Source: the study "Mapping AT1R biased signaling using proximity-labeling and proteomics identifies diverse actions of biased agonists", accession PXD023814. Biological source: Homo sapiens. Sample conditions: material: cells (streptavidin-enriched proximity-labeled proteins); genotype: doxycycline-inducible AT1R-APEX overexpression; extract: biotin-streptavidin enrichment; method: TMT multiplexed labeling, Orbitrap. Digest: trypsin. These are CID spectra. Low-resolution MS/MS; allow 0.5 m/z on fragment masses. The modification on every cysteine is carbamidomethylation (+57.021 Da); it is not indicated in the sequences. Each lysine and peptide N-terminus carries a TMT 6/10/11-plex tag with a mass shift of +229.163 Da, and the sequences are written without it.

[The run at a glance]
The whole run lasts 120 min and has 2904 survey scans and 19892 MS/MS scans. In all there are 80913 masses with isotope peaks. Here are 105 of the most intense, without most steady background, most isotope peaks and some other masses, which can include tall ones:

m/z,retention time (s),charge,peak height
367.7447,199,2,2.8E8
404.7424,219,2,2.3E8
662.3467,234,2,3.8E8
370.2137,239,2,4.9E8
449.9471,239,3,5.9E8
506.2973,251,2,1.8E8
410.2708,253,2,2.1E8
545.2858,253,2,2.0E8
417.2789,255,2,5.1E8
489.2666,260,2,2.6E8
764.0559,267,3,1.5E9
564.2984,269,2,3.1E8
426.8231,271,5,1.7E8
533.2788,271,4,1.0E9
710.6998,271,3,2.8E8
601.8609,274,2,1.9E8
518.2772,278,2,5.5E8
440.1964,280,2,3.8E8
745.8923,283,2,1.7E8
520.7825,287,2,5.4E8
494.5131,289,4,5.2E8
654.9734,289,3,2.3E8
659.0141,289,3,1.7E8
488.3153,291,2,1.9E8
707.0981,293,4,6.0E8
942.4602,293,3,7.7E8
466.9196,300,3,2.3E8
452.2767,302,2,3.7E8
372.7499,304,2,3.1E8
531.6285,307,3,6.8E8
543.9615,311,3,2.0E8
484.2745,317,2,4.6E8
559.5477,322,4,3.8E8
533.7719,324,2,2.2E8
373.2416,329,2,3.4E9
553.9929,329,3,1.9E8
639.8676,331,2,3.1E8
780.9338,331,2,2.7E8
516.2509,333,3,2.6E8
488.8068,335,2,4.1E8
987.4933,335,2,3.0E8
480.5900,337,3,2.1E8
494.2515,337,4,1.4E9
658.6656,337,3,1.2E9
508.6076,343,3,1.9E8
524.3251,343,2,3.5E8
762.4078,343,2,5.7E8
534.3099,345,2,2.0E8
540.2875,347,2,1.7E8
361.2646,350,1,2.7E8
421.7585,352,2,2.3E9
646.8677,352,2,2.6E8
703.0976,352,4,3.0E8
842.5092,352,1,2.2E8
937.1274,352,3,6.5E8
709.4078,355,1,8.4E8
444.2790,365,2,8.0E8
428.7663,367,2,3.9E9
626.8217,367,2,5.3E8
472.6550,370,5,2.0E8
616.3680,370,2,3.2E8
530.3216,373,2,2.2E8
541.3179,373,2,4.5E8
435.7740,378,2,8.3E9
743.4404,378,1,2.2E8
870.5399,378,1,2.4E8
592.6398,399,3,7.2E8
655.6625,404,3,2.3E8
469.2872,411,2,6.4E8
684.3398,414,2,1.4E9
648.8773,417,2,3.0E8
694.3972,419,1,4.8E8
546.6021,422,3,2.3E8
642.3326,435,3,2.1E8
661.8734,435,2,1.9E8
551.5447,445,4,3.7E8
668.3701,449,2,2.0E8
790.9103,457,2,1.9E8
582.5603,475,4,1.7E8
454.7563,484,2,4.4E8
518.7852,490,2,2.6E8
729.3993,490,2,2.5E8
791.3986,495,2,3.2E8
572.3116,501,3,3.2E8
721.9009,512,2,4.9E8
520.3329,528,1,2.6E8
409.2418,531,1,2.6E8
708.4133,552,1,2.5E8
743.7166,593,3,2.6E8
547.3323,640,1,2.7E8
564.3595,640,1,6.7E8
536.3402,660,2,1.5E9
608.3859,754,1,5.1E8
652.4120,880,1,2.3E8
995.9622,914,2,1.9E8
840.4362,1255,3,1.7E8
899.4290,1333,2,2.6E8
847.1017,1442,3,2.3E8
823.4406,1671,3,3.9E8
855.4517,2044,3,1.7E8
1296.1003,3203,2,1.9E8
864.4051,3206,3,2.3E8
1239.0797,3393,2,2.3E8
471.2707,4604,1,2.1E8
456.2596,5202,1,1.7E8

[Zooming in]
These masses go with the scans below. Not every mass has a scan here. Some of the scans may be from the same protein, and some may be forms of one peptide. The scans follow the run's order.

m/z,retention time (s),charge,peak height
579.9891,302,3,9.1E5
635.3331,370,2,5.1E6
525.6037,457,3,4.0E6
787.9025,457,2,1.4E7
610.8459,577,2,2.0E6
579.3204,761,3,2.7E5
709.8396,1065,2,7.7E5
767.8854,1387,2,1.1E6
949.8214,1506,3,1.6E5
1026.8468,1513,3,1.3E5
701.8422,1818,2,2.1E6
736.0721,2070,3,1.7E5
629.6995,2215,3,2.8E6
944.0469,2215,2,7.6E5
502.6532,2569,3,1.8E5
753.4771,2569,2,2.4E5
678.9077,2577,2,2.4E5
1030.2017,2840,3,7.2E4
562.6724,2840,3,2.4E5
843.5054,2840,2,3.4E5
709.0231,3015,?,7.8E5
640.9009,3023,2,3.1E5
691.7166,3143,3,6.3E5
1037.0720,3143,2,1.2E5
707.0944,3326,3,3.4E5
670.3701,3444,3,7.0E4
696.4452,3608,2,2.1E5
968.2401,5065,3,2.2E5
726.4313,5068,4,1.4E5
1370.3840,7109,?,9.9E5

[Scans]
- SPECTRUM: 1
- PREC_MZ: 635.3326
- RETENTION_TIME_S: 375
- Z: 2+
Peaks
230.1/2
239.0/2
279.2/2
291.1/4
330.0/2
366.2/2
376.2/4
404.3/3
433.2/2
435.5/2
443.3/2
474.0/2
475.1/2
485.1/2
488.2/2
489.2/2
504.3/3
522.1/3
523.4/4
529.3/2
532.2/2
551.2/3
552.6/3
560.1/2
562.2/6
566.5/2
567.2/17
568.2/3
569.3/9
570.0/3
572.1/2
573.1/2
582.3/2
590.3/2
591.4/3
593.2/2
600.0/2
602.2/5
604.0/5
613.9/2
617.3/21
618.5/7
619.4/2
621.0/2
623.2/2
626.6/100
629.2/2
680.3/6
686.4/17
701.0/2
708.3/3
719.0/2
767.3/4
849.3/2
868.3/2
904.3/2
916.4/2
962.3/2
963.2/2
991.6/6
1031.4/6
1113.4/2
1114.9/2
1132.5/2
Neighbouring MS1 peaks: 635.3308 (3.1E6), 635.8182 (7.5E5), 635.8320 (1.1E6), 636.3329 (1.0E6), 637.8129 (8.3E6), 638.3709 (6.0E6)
Peptide candidates: no confident match

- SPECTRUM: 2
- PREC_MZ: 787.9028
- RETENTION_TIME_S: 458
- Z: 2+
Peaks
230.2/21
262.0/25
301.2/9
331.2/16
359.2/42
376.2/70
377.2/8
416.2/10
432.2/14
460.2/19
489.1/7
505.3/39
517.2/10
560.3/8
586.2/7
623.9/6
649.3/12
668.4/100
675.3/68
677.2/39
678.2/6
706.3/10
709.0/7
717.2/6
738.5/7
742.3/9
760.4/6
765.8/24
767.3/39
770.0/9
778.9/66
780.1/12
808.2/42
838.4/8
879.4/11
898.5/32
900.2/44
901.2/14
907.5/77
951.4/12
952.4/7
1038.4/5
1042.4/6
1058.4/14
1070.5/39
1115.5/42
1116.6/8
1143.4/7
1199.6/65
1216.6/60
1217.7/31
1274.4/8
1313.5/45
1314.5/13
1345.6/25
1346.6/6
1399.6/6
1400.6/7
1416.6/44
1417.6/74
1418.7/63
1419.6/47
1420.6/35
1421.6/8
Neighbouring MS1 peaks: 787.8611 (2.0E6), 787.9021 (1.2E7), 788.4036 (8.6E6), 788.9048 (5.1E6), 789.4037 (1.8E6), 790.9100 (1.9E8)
Peptide candidates: {"ETGCMVYEK": "firm"}
Peak labels:
y3: 668.4
b6: 907.5
y1: 376.2
prec-H2O^2: 778.9
b8: 1199.6
y8: 1216.6
b1: 359.2
b5: 808.2
y7: 1115.5
y4: 767.3
b4: 677.2
b7: 1070.5
y2: 505.3
y5: 898.5
y8 M+1: 1217.7
b2: 460.2
a1: 331.2
y6: 1058.4
a2: 432.2
a4: 649.3
a6: 879.4
b3: 517.2
y7 M+1: 1116.6
y1 M+1: 377.2
a3: 489.1
a7: 1042.4
b4 M+1: 678.2

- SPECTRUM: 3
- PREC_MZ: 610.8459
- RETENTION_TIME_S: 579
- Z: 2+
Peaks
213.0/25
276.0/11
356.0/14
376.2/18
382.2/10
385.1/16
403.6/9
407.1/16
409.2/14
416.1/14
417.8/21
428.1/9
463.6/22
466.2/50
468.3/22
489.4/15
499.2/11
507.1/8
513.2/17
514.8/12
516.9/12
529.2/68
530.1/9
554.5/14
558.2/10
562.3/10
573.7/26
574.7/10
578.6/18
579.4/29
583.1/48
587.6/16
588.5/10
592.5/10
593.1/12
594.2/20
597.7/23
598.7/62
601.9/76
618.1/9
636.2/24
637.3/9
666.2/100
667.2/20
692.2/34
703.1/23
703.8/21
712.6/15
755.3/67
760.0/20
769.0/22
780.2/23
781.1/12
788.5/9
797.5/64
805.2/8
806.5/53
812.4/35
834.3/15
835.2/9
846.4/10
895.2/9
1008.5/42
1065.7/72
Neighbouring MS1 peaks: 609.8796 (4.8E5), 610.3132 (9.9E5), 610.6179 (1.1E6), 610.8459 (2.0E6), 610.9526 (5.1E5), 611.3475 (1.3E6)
Peptide candidates: {"SVLPEGPVGH": "firm"}
Peak labels:
prec-H2O^2: 601.9
b9: 1065.7
b3: 529.2
b5: 755.3
y5: 466.2
b8: 1008.5
b6: 812.4
y7: 692.2
y2: 213.0
b2: 416.1
y4: 409.2
b3 M+1: 530.1
y8: 805.2

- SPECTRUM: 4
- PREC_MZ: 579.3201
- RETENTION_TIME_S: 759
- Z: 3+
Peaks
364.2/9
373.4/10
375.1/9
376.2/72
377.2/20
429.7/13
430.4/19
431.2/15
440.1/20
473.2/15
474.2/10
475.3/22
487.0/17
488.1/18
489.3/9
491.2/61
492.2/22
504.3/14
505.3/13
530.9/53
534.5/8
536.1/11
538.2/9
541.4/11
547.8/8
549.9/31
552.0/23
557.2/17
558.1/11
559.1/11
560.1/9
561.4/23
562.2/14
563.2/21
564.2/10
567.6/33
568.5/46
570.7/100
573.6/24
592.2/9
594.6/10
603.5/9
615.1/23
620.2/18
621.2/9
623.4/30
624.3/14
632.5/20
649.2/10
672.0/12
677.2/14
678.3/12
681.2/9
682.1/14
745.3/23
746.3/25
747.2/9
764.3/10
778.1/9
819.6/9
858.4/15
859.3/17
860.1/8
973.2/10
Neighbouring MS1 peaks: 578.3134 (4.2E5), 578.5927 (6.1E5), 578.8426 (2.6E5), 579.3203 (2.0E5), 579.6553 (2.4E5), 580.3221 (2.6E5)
Peptide candidates: {"DSVTILNSGEDK": "firm"}
Peak labels:
y1: 376.2
y2: 491.2
b9-H2O^2: 549.9
b10^2: 623.4
y5-H2O: 746.3
b5: 745.3
y2 M+1: 492.2
y1 M+1: 377.2
y3: 620.2
b6: 858.4
y2-H2O: 473.2
y4: 677.2
b6^2: 429.7
y5: 764.3
y5-H2O M+1: 747.2
y9^2: 603.5
y3 M+1: 621.2

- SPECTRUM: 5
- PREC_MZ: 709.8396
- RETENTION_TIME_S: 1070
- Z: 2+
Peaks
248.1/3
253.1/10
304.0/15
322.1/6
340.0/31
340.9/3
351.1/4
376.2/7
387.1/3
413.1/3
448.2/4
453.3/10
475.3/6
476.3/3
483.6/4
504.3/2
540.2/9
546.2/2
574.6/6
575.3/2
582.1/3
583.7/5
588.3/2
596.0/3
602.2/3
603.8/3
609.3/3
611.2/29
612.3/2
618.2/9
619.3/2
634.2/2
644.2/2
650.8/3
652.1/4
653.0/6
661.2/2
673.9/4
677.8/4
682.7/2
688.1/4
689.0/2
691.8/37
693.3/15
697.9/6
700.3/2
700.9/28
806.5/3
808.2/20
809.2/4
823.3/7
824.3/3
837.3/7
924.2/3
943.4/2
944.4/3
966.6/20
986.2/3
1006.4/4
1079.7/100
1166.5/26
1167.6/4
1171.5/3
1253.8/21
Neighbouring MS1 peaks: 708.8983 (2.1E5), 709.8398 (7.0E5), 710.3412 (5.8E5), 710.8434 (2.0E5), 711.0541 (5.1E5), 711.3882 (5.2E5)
Peptide candidates: {"AFYPEEISSM(ox)": "firm"}
Peak labels:
b7: 1079.7
y3: 340.0
b3: 611.2
prec-H2O^2: 700.9
b8: 1166.5
b9: 1253.8
y7: 808.2
b6: 966.6
y6-H2O: 693.3
y2: 253.1
y4: 453.3
b5: 837.3
y3-H2O: 322.1
y7 M+1: 809.2
b8 M+1: 1167.6
b2: 448.2
y5: 582.1
b3 M+1: 612.3

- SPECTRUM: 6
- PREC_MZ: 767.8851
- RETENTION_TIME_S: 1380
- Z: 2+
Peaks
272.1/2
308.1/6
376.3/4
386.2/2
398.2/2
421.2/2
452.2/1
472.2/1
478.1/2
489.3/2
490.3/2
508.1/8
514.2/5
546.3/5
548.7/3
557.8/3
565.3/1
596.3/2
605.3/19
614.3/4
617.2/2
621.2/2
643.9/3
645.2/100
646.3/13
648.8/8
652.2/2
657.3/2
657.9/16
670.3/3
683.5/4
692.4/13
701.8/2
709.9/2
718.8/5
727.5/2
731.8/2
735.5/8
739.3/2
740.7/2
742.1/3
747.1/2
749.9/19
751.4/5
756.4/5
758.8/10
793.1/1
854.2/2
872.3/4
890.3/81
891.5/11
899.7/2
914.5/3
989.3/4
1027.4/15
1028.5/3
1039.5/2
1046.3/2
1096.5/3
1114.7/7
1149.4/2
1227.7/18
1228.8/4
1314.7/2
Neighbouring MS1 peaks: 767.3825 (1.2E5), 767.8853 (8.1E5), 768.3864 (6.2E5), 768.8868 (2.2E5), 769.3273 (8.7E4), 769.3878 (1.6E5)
Peptide candidates: {"GVCVPN(deam)GLSLSSD": "good"}
Peak labels:
b4: 645.2
y9: 890.3
b10: 1227.7
b8: 1027.4
b4 M+1: 646.3
prec-H2O^2: 758.8
y5: 508.1
b9: 1114.7
y3: 308.1
b3: 546.3
y9-H2O: 872.3
b10 M+1: 1228.8
y10: 989.3
b7: 914.5
b8 M+1: 1028.5
b9-H2O: 1096.5
y4: 421.2
b2: 386.2
b11: 1314.7
y11: 1149.4
y6: 621.2

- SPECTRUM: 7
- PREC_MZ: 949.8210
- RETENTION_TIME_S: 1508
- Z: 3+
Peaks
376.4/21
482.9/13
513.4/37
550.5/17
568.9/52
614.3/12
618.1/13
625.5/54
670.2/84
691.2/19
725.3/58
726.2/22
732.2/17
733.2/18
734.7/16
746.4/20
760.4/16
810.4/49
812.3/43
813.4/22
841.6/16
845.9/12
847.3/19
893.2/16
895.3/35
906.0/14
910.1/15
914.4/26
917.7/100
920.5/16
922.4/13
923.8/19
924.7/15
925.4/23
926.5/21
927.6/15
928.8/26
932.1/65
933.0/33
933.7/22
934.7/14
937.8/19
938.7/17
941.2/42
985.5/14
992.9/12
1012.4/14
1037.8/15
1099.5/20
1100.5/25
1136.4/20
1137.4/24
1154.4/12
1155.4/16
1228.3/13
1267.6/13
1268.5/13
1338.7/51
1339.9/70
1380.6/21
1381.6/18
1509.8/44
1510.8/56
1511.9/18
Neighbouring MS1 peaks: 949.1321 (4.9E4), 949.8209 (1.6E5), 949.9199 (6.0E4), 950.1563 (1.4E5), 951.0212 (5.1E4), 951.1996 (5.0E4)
Peptide candidates: {"SEGDNYSATLLEPAASSLSPDHK": "firm"}
Peak labels:
y11^2: 670.2
y4: 725.3
y11: 1338.7
b12: 1509.8
y5: 812.3
y2: 513.4
b6: 895.3
b9-NH3: 1137.4
y6: 925.4
y5 M+1: 813.4
y4 M+1: 726.2
y16^2: 933.7
y1: 376.4
b11: 1380.6
b12-H2O^2: 746.4
b9-H2O: 1136.4
y8: 1099.5
b11^2: 691.2
y14^2: 847.3
b11 M+1: 1381.6
y8^2: 550.5
b5: 732.2
y12^2: 734.7
y7: 1012.4
b10: 1267.6
b10 M+1: 1268.5
b4: 618.1
b9: 1154.4

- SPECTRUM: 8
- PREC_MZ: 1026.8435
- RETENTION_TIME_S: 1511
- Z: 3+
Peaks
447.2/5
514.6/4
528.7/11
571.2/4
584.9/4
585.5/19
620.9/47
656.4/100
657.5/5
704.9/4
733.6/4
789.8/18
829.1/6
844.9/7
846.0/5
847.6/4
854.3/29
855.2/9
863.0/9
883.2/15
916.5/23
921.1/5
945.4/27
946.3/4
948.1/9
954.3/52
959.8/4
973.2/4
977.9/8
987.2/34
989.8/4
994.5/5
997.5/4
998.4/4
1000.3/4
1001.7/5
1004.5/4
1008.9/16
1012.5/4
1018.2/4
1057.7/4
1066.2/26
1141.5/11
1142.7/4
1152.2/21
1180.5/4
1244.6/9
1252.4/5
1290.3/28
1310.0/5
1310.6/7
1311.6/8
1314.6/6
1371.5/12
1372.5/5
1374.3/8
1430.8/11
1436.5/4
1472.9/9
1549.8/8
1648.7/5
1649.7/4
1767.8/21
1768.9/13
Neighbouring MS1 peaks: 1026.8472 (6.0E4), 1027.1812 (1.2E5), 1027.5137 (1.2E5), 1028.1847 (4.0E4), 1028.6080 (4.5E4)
Peptide candidates: {"RPSHEGYLAAPGLEGPGPDGDGQMQLVT": "firm"}
Peak labels:
b10^2: 656.4
b26^3: 954.3
b9^2: 620.9
b27^3: 987.2
b14^2: 854.3
b19^2: 1066.2
b25^3: 916.5
y18: 1767.8
b21^2: 1152.2
b8^2: 585.5
b13^2: 789.8
b18^2: 1008.9
b15^2: 883.2
y18 M+1: 1768.9
y14: 1371.5
b26^2: 1430.8
b7^2: 528.7
a8: 1141.5
y9 or b26-H2O^3: 948.1
b23^2: 1244.6
b10: 1311.6
b25^2: 1374.3
y13: 1314.6
y14 M+1: 1372.5
b24^2: 1310.0
b6^2: 447.2
b17^2: 959.8
b22^2: 1180.5

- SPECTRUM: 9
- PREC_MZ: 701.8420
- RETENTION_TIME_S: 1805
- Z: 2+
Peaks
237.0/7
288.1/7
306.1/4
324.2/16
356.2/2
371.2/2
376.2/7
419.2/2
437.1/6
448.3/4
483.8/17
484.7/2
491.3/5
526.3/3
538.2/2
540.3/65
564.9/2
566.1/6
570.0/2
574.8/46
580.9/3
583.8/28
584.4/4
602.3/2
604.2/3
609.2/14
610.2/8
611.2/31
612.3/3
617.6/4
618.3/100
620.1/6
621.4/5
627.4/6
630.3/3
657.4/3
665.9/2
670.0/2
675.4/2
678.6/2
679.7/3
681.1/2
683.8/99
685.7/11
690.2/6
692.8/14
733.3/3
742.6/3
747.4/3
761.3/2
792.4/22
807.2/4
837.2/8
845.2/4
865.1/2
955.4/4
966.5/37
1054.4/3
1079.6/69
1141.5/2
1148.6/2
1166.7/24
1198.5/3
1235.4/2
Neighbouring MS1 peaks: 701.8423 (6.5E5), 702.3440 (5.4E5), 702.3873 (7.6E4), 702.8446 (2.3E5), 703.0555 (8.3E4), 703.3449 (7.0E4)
Compared with scan 5, this peptide measures about 16.00 Da lighter. Shared peaks include that scan's b2, b3, b5, b6, b7 and b8. Moved by the same mass: that scan's y2 to 237.0, y3 to 324.2, y4 to 437.1, y5 to 566.1, y7 to 792.4.
Peptide candidates: {"AFYPEEISSM": "firm"}
Peak labels:
b7: 1079.6
b6: 966.5
b3: 611.2
b8: 1166.7
y7: 792.4
y3: 324.2
prec-H2O^2: 692.8
b5: 837.2
y2: 237.0
y5: 566.1
y4: 437.1
y8: 955.4
b2: 448.3
y3-H2O: 306.1
b3 M+1: 612.3
y4-H2O: 419.2
b9-H2O: 1235.4
b8-H2O: 1148.6

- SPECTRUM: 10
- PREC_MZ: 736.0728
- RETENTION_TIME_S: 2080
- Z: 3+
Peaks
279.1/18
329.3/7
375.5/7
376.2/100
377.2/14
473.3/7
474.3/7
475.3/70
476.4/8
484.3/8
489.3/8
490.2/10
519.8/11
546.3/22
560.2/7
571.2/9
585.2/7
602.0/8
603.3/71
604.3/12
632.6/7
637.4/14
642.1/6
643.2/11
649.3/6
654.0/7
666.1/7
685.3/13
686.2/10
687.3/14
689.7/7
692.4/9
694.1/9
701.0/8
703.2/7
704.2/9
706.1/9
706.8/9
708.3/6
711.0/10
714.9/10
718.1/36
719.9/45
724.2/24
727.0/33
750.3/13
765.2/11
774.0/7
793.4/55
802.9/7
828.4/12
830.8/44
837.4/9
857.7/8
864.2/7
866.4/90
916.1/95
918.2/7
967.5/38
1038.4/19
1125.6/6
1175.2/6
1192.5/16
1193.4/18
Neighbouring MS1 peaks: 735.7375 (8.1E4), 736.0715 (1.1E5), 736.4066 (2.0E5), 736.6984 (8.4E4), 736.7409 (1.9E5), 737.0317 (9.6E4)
Peptide candidates: {"VLEDPAIASDESFGAVK": "firm"}
Peak labels:
y1: 376.2
b16^2: 916.1
b15^2: 866.4
y4: 603.3
y2: 475.3
b13-H2O^2: 793.4
b12-H2O^2: 719.9
b14^2: 830.8
b7: 967.5
y3: 546.3
b8: 1038.4
y1 M+1: 377.2
b11^2: 685.3
y5: 750.3
y4 M+1: 604.3
b8^2: 519.8
b3: 571.2
y6: 837.4
y2 M+1: 476.4
b1: 329.3
b9: 1125.6

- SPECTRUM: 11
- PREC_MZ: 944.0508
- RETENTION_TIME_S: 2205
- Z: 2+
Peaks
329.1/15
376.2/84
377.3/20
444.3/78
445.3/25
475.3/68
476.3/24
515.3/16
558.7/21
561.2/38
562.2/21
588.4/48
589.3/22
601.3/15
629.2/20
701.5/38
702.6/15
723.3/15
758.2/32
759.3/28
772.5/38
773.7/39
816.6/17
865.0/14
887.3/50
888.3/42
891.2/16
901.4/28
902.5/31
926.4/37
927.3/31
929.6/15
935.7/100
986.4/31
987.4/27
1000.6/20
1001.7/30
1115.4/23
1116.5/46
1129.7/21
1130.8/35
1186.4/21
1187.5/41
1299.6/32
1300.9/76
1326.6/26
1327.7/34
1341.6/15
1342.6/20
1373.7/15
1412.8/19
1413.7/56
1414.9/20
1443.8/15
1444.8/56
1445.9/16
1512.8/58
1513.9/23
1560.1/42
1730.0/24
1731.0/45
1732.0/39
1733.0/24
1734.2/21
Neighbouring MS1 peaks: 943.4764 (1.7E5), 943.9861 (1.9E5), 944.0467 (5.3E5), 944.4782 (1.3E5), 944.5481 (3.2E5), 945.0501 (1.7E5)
Peptide candidates: {"VDANEEVEALIVK": "good"}
Peak labels:
y1: 376.2
b2: 444.3
y2: 475.3
b6: 887.3
y3: 588.4
y4: 701.5
y5: 772.5
b10: 1299.6
b5: 758.2
b7: 986.4
y6: 901.4
b2 M+1: 445.3
y2 M+1: 476.3
b8: 1115.4
y3 M+1: 589.3
b9: 1186.4
y8: 1129.7
y1 M+1: 377.3
y7: 1000.6
b4: 629.2
b11: 1412.8
b3: 515.3
y11: 1443.8
b1: 329.1
a4: 601.3
y4 M+1: 702.6

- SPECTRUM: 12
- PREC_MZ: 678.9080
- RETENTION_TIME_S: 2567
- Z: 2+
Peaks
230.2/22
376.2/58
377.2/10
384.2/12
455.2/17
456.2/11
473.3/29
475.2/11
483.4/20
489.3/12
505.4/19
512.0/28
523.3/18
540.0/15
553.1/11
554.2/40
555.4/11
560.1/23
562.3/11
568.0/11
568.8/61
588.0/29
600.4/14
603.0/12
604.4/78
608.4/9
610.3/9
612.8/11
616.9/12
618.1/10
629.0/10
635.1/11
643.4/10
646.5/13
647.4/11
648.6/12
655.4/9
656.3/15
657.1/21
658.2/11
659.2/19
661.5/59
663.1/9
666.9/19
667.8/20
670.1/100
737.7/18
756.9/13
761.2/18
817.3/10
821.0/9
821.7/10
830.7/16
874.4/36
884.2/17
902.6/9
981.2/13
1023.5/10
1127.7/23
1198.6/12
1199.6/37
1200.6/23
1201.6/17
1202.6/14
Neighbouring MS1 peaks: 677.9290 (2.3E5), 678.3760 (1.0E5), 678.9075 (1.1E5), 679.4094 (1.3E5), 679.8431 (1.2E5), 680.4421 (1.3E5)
Peptide candidates: {"PGVGFFFK": "firm"}
Peak labels:
prec-H2O^2: 670.1
y1: 376.2
y5: 874.4
b3: 483.4
y2: 523.3
a3: 455.2
b2: 384.2
y1 M+1: 377.2
y4: 817.3

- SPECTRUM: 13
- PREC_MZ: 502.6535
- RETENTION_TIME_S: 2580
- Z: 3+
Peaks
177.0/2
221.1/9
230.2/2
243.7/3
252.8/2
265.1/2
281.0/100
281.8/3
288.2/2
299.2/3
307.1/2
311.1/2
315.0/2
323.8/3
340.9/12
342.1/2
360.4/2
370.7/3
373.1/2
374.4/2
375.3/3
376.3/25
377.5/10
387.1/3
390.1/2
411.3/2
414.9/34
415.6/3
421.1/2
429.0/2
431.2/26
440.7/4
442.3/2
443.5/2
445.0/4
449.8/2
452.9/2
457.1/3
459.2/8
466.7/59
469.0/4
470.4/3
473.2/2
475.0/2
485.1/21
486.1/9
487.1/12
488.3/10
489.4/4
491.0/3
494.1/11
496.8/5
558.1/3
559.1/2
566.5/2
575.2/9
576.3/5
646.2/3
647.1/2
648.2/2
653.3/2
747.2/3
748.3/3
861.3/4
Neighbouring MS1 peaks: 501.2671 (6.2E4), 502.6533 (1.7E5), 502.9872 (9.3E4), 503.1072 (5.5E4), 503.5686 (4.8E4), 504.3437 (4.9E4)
Peptide candidates: {"FLSAVLAAQK": "good"}
Peak labels:
b7^2: 466.7
b6^2: 431.2
y1: 376.3
y2-NH3: 487.1
y3: 575.2
y4: 646.2

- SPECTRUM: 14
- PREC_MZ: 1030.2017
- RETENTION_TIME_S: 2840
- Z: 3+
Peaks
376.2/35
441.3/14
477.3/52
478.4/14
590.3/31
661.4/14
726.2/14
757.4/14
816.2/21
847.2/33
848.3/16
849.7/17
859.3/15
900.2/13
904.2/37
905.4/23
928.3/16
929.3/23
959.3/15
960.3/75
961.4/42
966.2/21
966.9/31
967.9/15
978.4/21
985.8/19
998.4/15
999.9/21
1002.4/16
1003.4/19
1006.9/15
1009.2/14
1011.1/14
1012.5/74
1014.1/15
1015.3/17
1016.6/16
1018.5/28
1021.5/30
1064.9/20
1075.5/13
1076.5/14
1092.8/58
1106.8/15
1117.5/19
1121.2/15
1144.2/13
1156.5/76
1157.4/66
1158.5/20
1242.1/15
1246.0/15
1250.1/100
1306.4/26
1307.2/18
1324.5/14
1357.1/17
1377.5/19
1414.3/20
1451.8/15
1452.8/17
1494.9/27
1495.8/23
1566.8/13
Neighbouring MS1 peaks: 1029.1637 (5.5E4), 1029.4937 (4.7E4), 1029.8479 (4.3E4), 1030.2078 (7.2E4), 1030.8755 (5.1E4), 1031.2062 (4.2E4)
Peptide candidates: {"TGDESGALPVPQ(deam)ESIMENVDQAITK": "tentative", "TGDESGALPVPQESIMEN(deam)VDQAITK": "speculative", "TGDESGALPVPQESIMENVDQAITK with an M+1 precursor": "speculative"}
Peak labels (first sequence):
b22^2: 1250.1
b10: 1156.5
b8: 960.3
b10 M+1: 1157.4
b19^2: 1092.8
y2: 477.3
b8 M+1: 961.4
y6: 904.2
y1: 376.2
b7: 847.2
y3: 590.3
y15^2: 966.9
b23^2: 1306.4
y6 M+1: 905.4
y17^2: 1064.9
y7: 1003.4
y10: 1377.5
y8: 1117.5
b24^2: 1357.1
y16^2: 1016.6
b7 M+1: 848.3
y2 M+1: 478.4
y4: 661.4

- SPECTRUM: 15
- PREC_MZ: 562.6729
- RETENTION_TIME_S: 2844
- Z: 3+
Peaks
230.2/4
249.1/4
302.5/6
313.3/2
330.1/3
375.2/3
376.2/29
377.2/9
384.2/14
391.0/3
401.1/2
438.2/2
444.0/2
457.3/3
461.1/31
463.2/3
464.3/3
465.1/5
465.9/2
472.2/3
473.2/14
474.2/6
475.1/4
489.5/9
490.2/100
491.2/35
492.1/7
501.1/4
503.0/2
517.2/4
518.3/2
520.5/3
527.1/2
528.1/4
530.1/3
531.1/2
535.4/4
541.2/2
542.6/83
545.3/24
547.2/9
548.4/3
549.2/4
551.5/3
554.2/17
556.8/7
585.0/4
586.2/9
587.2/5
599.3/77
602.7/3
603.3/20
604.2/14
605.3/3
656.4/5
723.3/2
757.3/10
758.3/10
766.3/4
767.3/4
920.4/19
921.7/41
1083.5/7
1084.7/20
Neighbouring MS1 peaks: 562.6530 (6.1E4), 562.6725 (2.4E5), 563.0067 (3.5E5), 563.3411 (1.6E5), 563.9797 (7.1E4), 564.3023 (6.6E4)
Peptide candidates: {"FVAPLYYINK": "firm"}
Peak labels:
y2: 490.2
b7^2: 542.6
b8^2: 599.3
y2 M+1: 491.2
b6^2: 461.1
y1: 376.2
y3: 603.3
b6: 920.4
y2-NH3: 473.2
y4^2: 384.2
b5: 757.3
b3: 547.2
y3-NH3: 586.2
b7: 1083.5
y2-NH3 M+1: 474.2
y3-NH3 M+1: 587.2
y5^2: 465.1
b3 M+1: 548.4

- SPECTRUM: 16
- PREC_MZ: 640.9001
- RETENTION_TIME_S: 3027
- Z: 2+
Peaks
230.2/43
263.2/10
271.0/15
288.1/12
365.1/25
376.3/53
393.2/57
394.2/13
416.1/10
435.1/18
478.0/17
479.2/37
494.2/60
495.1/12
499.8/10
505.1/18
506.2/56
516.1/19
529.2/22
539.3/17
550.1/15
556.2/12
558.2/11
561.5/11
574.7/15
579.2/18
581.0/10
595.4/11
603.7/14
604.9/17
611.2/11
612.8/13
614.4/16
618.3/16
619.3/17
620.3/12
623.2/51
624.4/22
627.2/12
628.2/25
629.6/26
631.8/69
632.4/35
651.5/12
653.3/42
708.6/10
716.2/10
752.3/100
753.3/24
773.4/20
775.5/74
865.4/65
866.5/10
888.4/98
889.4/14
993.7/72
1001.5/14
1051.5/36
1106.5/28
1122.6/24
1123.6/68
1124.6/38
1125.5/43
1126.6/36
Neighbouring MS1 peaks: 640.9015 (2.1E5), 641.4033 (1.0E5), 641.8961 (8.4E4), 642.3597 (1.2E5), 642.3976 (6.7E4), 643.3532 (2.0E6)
Peptide candidates: {"YLFVLQLR": "firm"}
Peak labels:
b4: 752.3
y7: 888.4
y6: 775.5
b6: 993.7
prec-H2O^2: 631.8
b5: 865.4
b1: 393.2
b2: 506.2
b3: 653.3
b7: 1106.5
a1: 365.1
y5: 628.2
b4 M+1: 753.3
y4: 529.2
y2-NH3: 271.0
y7 M+1: 889.4
b1 M+1: 394.2
y2: 288.1
b5 M+1: 866.5
y3: 416.1

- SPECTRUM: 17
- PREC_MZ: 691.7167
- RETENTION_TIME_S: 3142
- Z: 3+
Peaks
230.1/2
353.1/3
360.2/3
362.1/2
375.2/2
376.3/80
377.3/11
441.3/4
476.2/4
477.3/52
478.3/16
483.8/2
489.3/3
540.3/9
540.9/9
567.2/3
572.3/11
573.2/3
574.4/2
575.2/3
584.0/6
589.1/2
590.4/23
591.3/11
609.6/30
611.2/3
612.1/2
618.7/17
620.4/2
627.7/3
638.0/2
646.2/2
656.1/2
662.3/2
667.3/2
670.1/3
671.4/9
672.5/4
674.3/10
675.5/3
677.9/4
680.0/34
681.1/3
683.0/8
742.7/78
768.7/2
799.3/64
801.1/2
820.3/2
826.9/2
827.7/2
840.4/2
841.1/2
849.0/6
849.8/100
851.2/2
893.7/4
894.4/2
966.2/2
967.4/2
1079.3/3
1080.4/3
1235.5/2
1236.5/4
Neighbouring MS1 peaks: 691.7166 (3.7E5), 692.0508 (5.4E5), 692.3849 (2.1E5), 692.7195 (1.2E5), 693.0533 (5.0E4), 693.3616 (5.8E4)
Peptide candidates: {"AFYPEEISSMVLTK": "firm"}
Peak labels:
b13^2: 849.8
y1: 376.3
b11^2: 742.7
b12^2: 799.3
y2: 477.3
y3: 590.4
y9^2 or b9-H2O^2: 618.7
y2 M+1: 478.3
y3-H2O: 572.3
y1 M+1: 377.3
y3 M+1: 591.3
y10-H2O^2: 674.3
b7^2: 540.3
y4-H2O: 671.4
b8^2: 584.0
b3: 611.2
y3-H2O M+1: 573.2
b13-H2O^2: 840.4

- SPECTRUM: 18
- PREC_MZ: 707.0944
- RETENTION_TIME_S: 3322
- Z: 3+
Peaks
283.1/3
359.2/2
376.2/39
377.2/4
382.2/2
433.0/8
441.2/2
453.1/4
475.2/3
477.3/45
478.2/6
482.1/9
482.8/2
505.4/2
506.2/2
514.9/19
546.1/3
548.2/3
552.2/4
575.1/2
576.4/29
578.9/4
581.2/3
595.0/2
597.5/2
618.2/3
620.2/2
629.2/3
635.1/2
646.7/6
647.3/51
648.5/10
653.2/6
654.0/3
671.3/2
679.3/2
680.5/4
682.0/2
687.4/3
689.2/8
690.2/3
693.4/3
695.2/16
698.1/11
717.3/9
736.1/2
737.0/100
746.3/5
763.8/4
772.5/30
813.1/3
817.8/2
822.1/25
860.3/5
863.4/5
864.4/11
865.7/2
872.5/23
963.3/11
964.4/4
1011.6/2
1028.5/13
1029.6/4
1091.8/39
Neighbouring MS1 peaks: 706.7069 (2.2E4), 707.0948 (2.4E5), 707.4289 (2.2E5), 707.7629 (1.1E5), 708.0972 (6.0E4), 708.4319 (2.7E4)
Peptide candidates: {"FLQVFVQPANVAVTK": "firm"}
Peak labels:
b11^2: 737.0
y4: 647.3
y2: 477.3
y1: 376.2
b12^2: 772.5
y3: 576.4
b13^2: 822.1
b14^2 or y14^2: 872.5
y8^2: 514.9
y8: 1028.5
b5: 864.4
y4 M+1: 648.5
b6^2: 482.1
b4: 717.3
y2 M+1: 478.2
y5: 746.3
y9^2: 578.9
y8 M+1: 1029.6
b10^2: 687.4
b3: 618.2

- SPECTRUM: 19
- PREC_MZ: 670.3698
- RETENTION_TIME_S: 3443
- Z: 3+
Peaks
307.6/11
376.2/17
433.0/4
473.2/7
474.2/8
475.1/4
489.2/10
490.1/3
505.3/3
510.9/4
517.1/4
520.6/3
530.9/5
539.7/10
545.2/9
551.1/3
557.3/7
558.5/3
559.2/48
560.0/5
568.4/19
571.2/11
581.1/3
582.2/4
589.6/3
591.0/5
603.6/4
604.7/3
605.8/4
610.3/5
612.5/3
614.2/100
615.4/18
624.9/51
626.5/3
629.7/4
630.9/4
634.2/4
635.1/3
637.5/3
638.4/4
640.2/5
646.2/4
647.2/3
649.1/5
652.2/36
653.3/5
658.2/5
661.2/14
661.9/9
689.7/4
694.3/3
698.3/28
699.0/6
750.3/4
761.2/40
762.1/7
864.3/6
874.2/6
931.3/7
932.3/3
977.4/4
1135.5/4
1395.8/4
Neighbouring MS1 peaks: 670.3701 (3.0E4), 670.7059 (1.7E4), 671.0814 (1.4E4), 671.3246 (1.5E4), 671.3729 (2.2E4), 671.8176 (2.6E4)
Peptide candidates: {"TTTLSMLTGLFPPTSGR": "firm"}
Peak labels:
y6: 614.2
b10^2: 624.9
b9-H2O^2: 559.2
y7: 761.2
b11^2: 698.3
b9^2: 568.4
y6^2: 307.6
b7^2: 489.2
b8^2: 539.7
y9: 931.3
y7 M+1: 762.1
y8: 874.2
b6: 864.3
b4: 646.2
b9: 1135.5
b7: 977.4
y5: 517.1
y9 M+1: 932.3

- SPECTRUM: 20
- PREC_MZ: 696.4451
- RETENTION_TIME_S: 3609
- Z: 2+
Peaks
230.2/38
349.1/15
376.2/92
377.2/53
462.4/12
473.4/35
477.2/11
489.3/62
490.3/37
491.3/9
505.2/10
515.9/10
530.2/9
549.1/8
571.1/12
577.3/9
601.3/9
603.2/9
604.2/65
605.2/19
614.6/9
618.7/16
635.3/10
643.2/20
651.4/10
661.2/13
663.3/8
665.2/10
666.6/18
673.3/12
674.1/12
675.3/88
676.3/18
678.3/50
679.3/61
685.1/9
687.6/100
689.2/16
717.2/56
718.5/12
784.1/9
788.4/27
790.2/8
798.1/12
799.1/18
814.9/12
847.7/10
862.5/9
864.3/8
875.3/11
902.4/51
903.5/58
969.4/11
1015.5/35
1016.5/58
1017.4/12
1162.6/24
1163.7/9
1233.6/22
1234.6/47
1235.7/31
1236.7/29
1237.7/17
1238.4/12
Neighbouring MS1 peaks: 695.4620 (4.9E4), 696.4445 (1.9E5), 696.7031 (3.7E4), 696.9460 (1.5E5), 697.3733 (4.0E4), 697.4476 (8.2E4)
Peptide candidates: {"FLNLWLK": "firm"}
Peak labels:
prec-H2O^2: 687.6
y1: 376.2
y3: 675.3
b3: 604.2
y2: 489.3
b6: 1016.5
b5: 903.5
b4: 717.2
y5: 902.4
y6: 1015.5
y4: 788.4
b3 M+1: 605.2
y3 M+1: 676.3
a1: 349.1
a2: 462.4
b6 M+1: 1017.4

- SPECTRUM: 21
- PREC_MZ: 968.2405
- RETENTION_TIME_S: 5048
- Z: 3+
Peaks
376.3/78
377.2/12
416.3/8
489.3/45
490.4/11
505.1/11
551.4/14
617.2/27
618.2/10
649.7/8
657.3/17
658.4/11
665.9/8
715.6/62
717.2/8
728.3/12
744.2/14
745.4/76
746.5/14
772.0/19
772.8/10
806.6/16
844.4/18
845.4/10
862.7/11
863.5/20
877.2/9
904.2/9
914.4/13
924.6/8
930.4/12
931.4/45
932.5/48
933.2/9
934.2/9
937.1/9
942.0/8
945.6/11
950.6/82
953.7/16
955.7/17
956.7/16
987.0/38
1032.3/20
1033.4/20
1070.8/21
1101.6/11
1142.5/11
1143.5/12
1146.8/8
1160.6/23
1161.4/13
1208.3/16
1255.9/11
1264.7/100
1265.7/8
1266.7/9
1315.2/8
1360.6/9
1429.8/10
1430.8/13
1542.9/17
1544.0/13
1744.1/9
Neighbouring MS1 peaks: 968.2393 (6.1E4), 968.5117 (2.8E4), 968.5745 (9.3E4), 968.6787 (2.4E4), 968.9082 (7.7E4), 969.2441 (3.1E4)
Peptide candidates: {"SVLQSPLFSQILSLQTSVQQLK": "firm"}
Peak labels:
y1: 376.3
y4: 745.4
b11^2: 715.6
y6: 931.4
y2: 489.3
b16^2: 987.0
y3: 617.2
y8: 1160.6
y7: 1032.3
b12^2: 772.0
y5: 844.4
b4: 657.3
b12: 1542.9
b13-H2O^2: 806.6
b5: 744.2
b8^2: 551.4
y4 M+1: 746.5
y6-NH3: 914.4
y8 M+1: 1161.4
b12 M+1: 1544.0
y4-NH3 or y11-H2O^2: 728.3
b19^2 or y8-NH3: 1143.5
y1 M+1: 377.2
y8-H2O: 1142.5
y2 M+1: 490.4
b8: 1101.6
y3 M+1: 618.2
b11: 1429.8
y5 M+1: 845.4
y10: 1360.6
b2: 416.3

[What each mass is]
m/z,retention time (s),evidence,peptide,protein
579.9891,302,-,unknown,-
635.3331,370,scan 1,unknown,-
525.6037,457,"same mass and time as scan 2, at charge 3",ETGCMVYEK,SLC38A1
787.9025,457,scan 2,ETGCMVYEK,SLC38A1
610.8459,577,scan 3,SVLPEGPVGH,MPDZ
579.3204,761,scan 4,DSVTILNSGEDK,OCRL
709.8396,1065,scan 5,AFYPEEISSM(ox),HSPA1A (or a close relative)
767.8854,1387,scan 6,GVCVPN(deam)GLSLSSD,SLC26A2
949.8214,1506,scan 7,SEGDNYSATLLEPAASSLSPDHK,PALM2AKAP2
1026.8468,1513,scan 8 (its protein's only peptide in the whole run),RPSHEGYLAAPGLEGPGPDGDGQMQLVT,ADGRL1 (rests on one peptide)
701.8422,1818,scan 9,AFYPEEISSM,HSPA1A (or a close relative)
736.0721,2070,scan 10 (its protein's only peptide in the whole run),VLEDPAIASDESFGAVK,NADK (rests on one peptide)
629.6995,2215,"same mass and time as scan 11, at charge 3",VDANEEVEALIVK,ABCC1
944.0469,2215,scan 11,VDANEEVEALIVK,ABCC1
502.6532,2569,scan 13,FLSAVLAAQK,OCRL
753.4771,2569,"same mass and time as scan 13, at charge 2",FLSAVLAAQK,OCRL
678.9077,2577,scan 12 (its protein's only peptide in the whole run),PGVGFFFK,CAMSAP1 (rests on one peptide)
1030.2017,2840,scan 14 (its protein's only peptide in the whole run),TGDESGALPVPQ(deam)ESIMENVDQAITK (modification uncertain),AP4E1 (rests on one peptide)
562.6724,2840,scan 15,FVAPLYYINK,SLC26A2
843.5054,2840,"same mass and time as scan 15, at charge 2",FVAPLYYINK,SLC26A2
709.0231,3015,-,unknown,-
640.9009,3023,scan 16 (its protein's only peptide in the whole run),YLFVLQLR,EPB41L4B (rests on one peptide)
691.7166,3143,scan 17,AFYPEEISSMVLTK,HSPA1A (or a close relative)
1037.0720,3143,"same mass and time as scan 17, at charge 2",AFYPEEISSMVLTK,HSPA1A (or a close relative)
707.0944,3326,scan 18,FLQVFVQPANVAVTK,ARHGAP39
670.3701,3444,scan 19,TTTLSMLTGLFPPTSGR,ABCA3
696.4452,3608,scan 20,FLNLWLK,BUB1B
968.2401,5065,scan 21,SVLQSPLFSQILSLQTSVQQLK,MPDZ
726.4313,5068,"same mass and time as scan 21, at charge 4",SVLQSPLFSQILSLQTSVQQLK,MPDZ
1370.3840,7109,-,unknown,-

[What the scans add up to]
- Scans 3 and 21: 2 peptides of Multiple PDZ domain protein (MPDZ, O75970). These scans cover residues 38-59 and 580-589 of its 2070 residues.
- Scans 4 and 13: 2 peptides of Inositol polyphosphate 5-phosphatase OCRL (OCRL, Q01968). These scans cover residues 107-116 and 641-652 of its 901 residues.
- Scans 5, 9 and 17: 2 peptides of Heat shock 70 kDa protein 1A (HSPA1A, P0DMV8). These scans cover residues 113-126 of its 641 residues. Each could also come from a close relative.
- Scans 6 and 15: 2 peptides of Sulfate transporter (SLC26A2, P50443). These scans cover residues 583-592 and 727-739 of its 739 residues.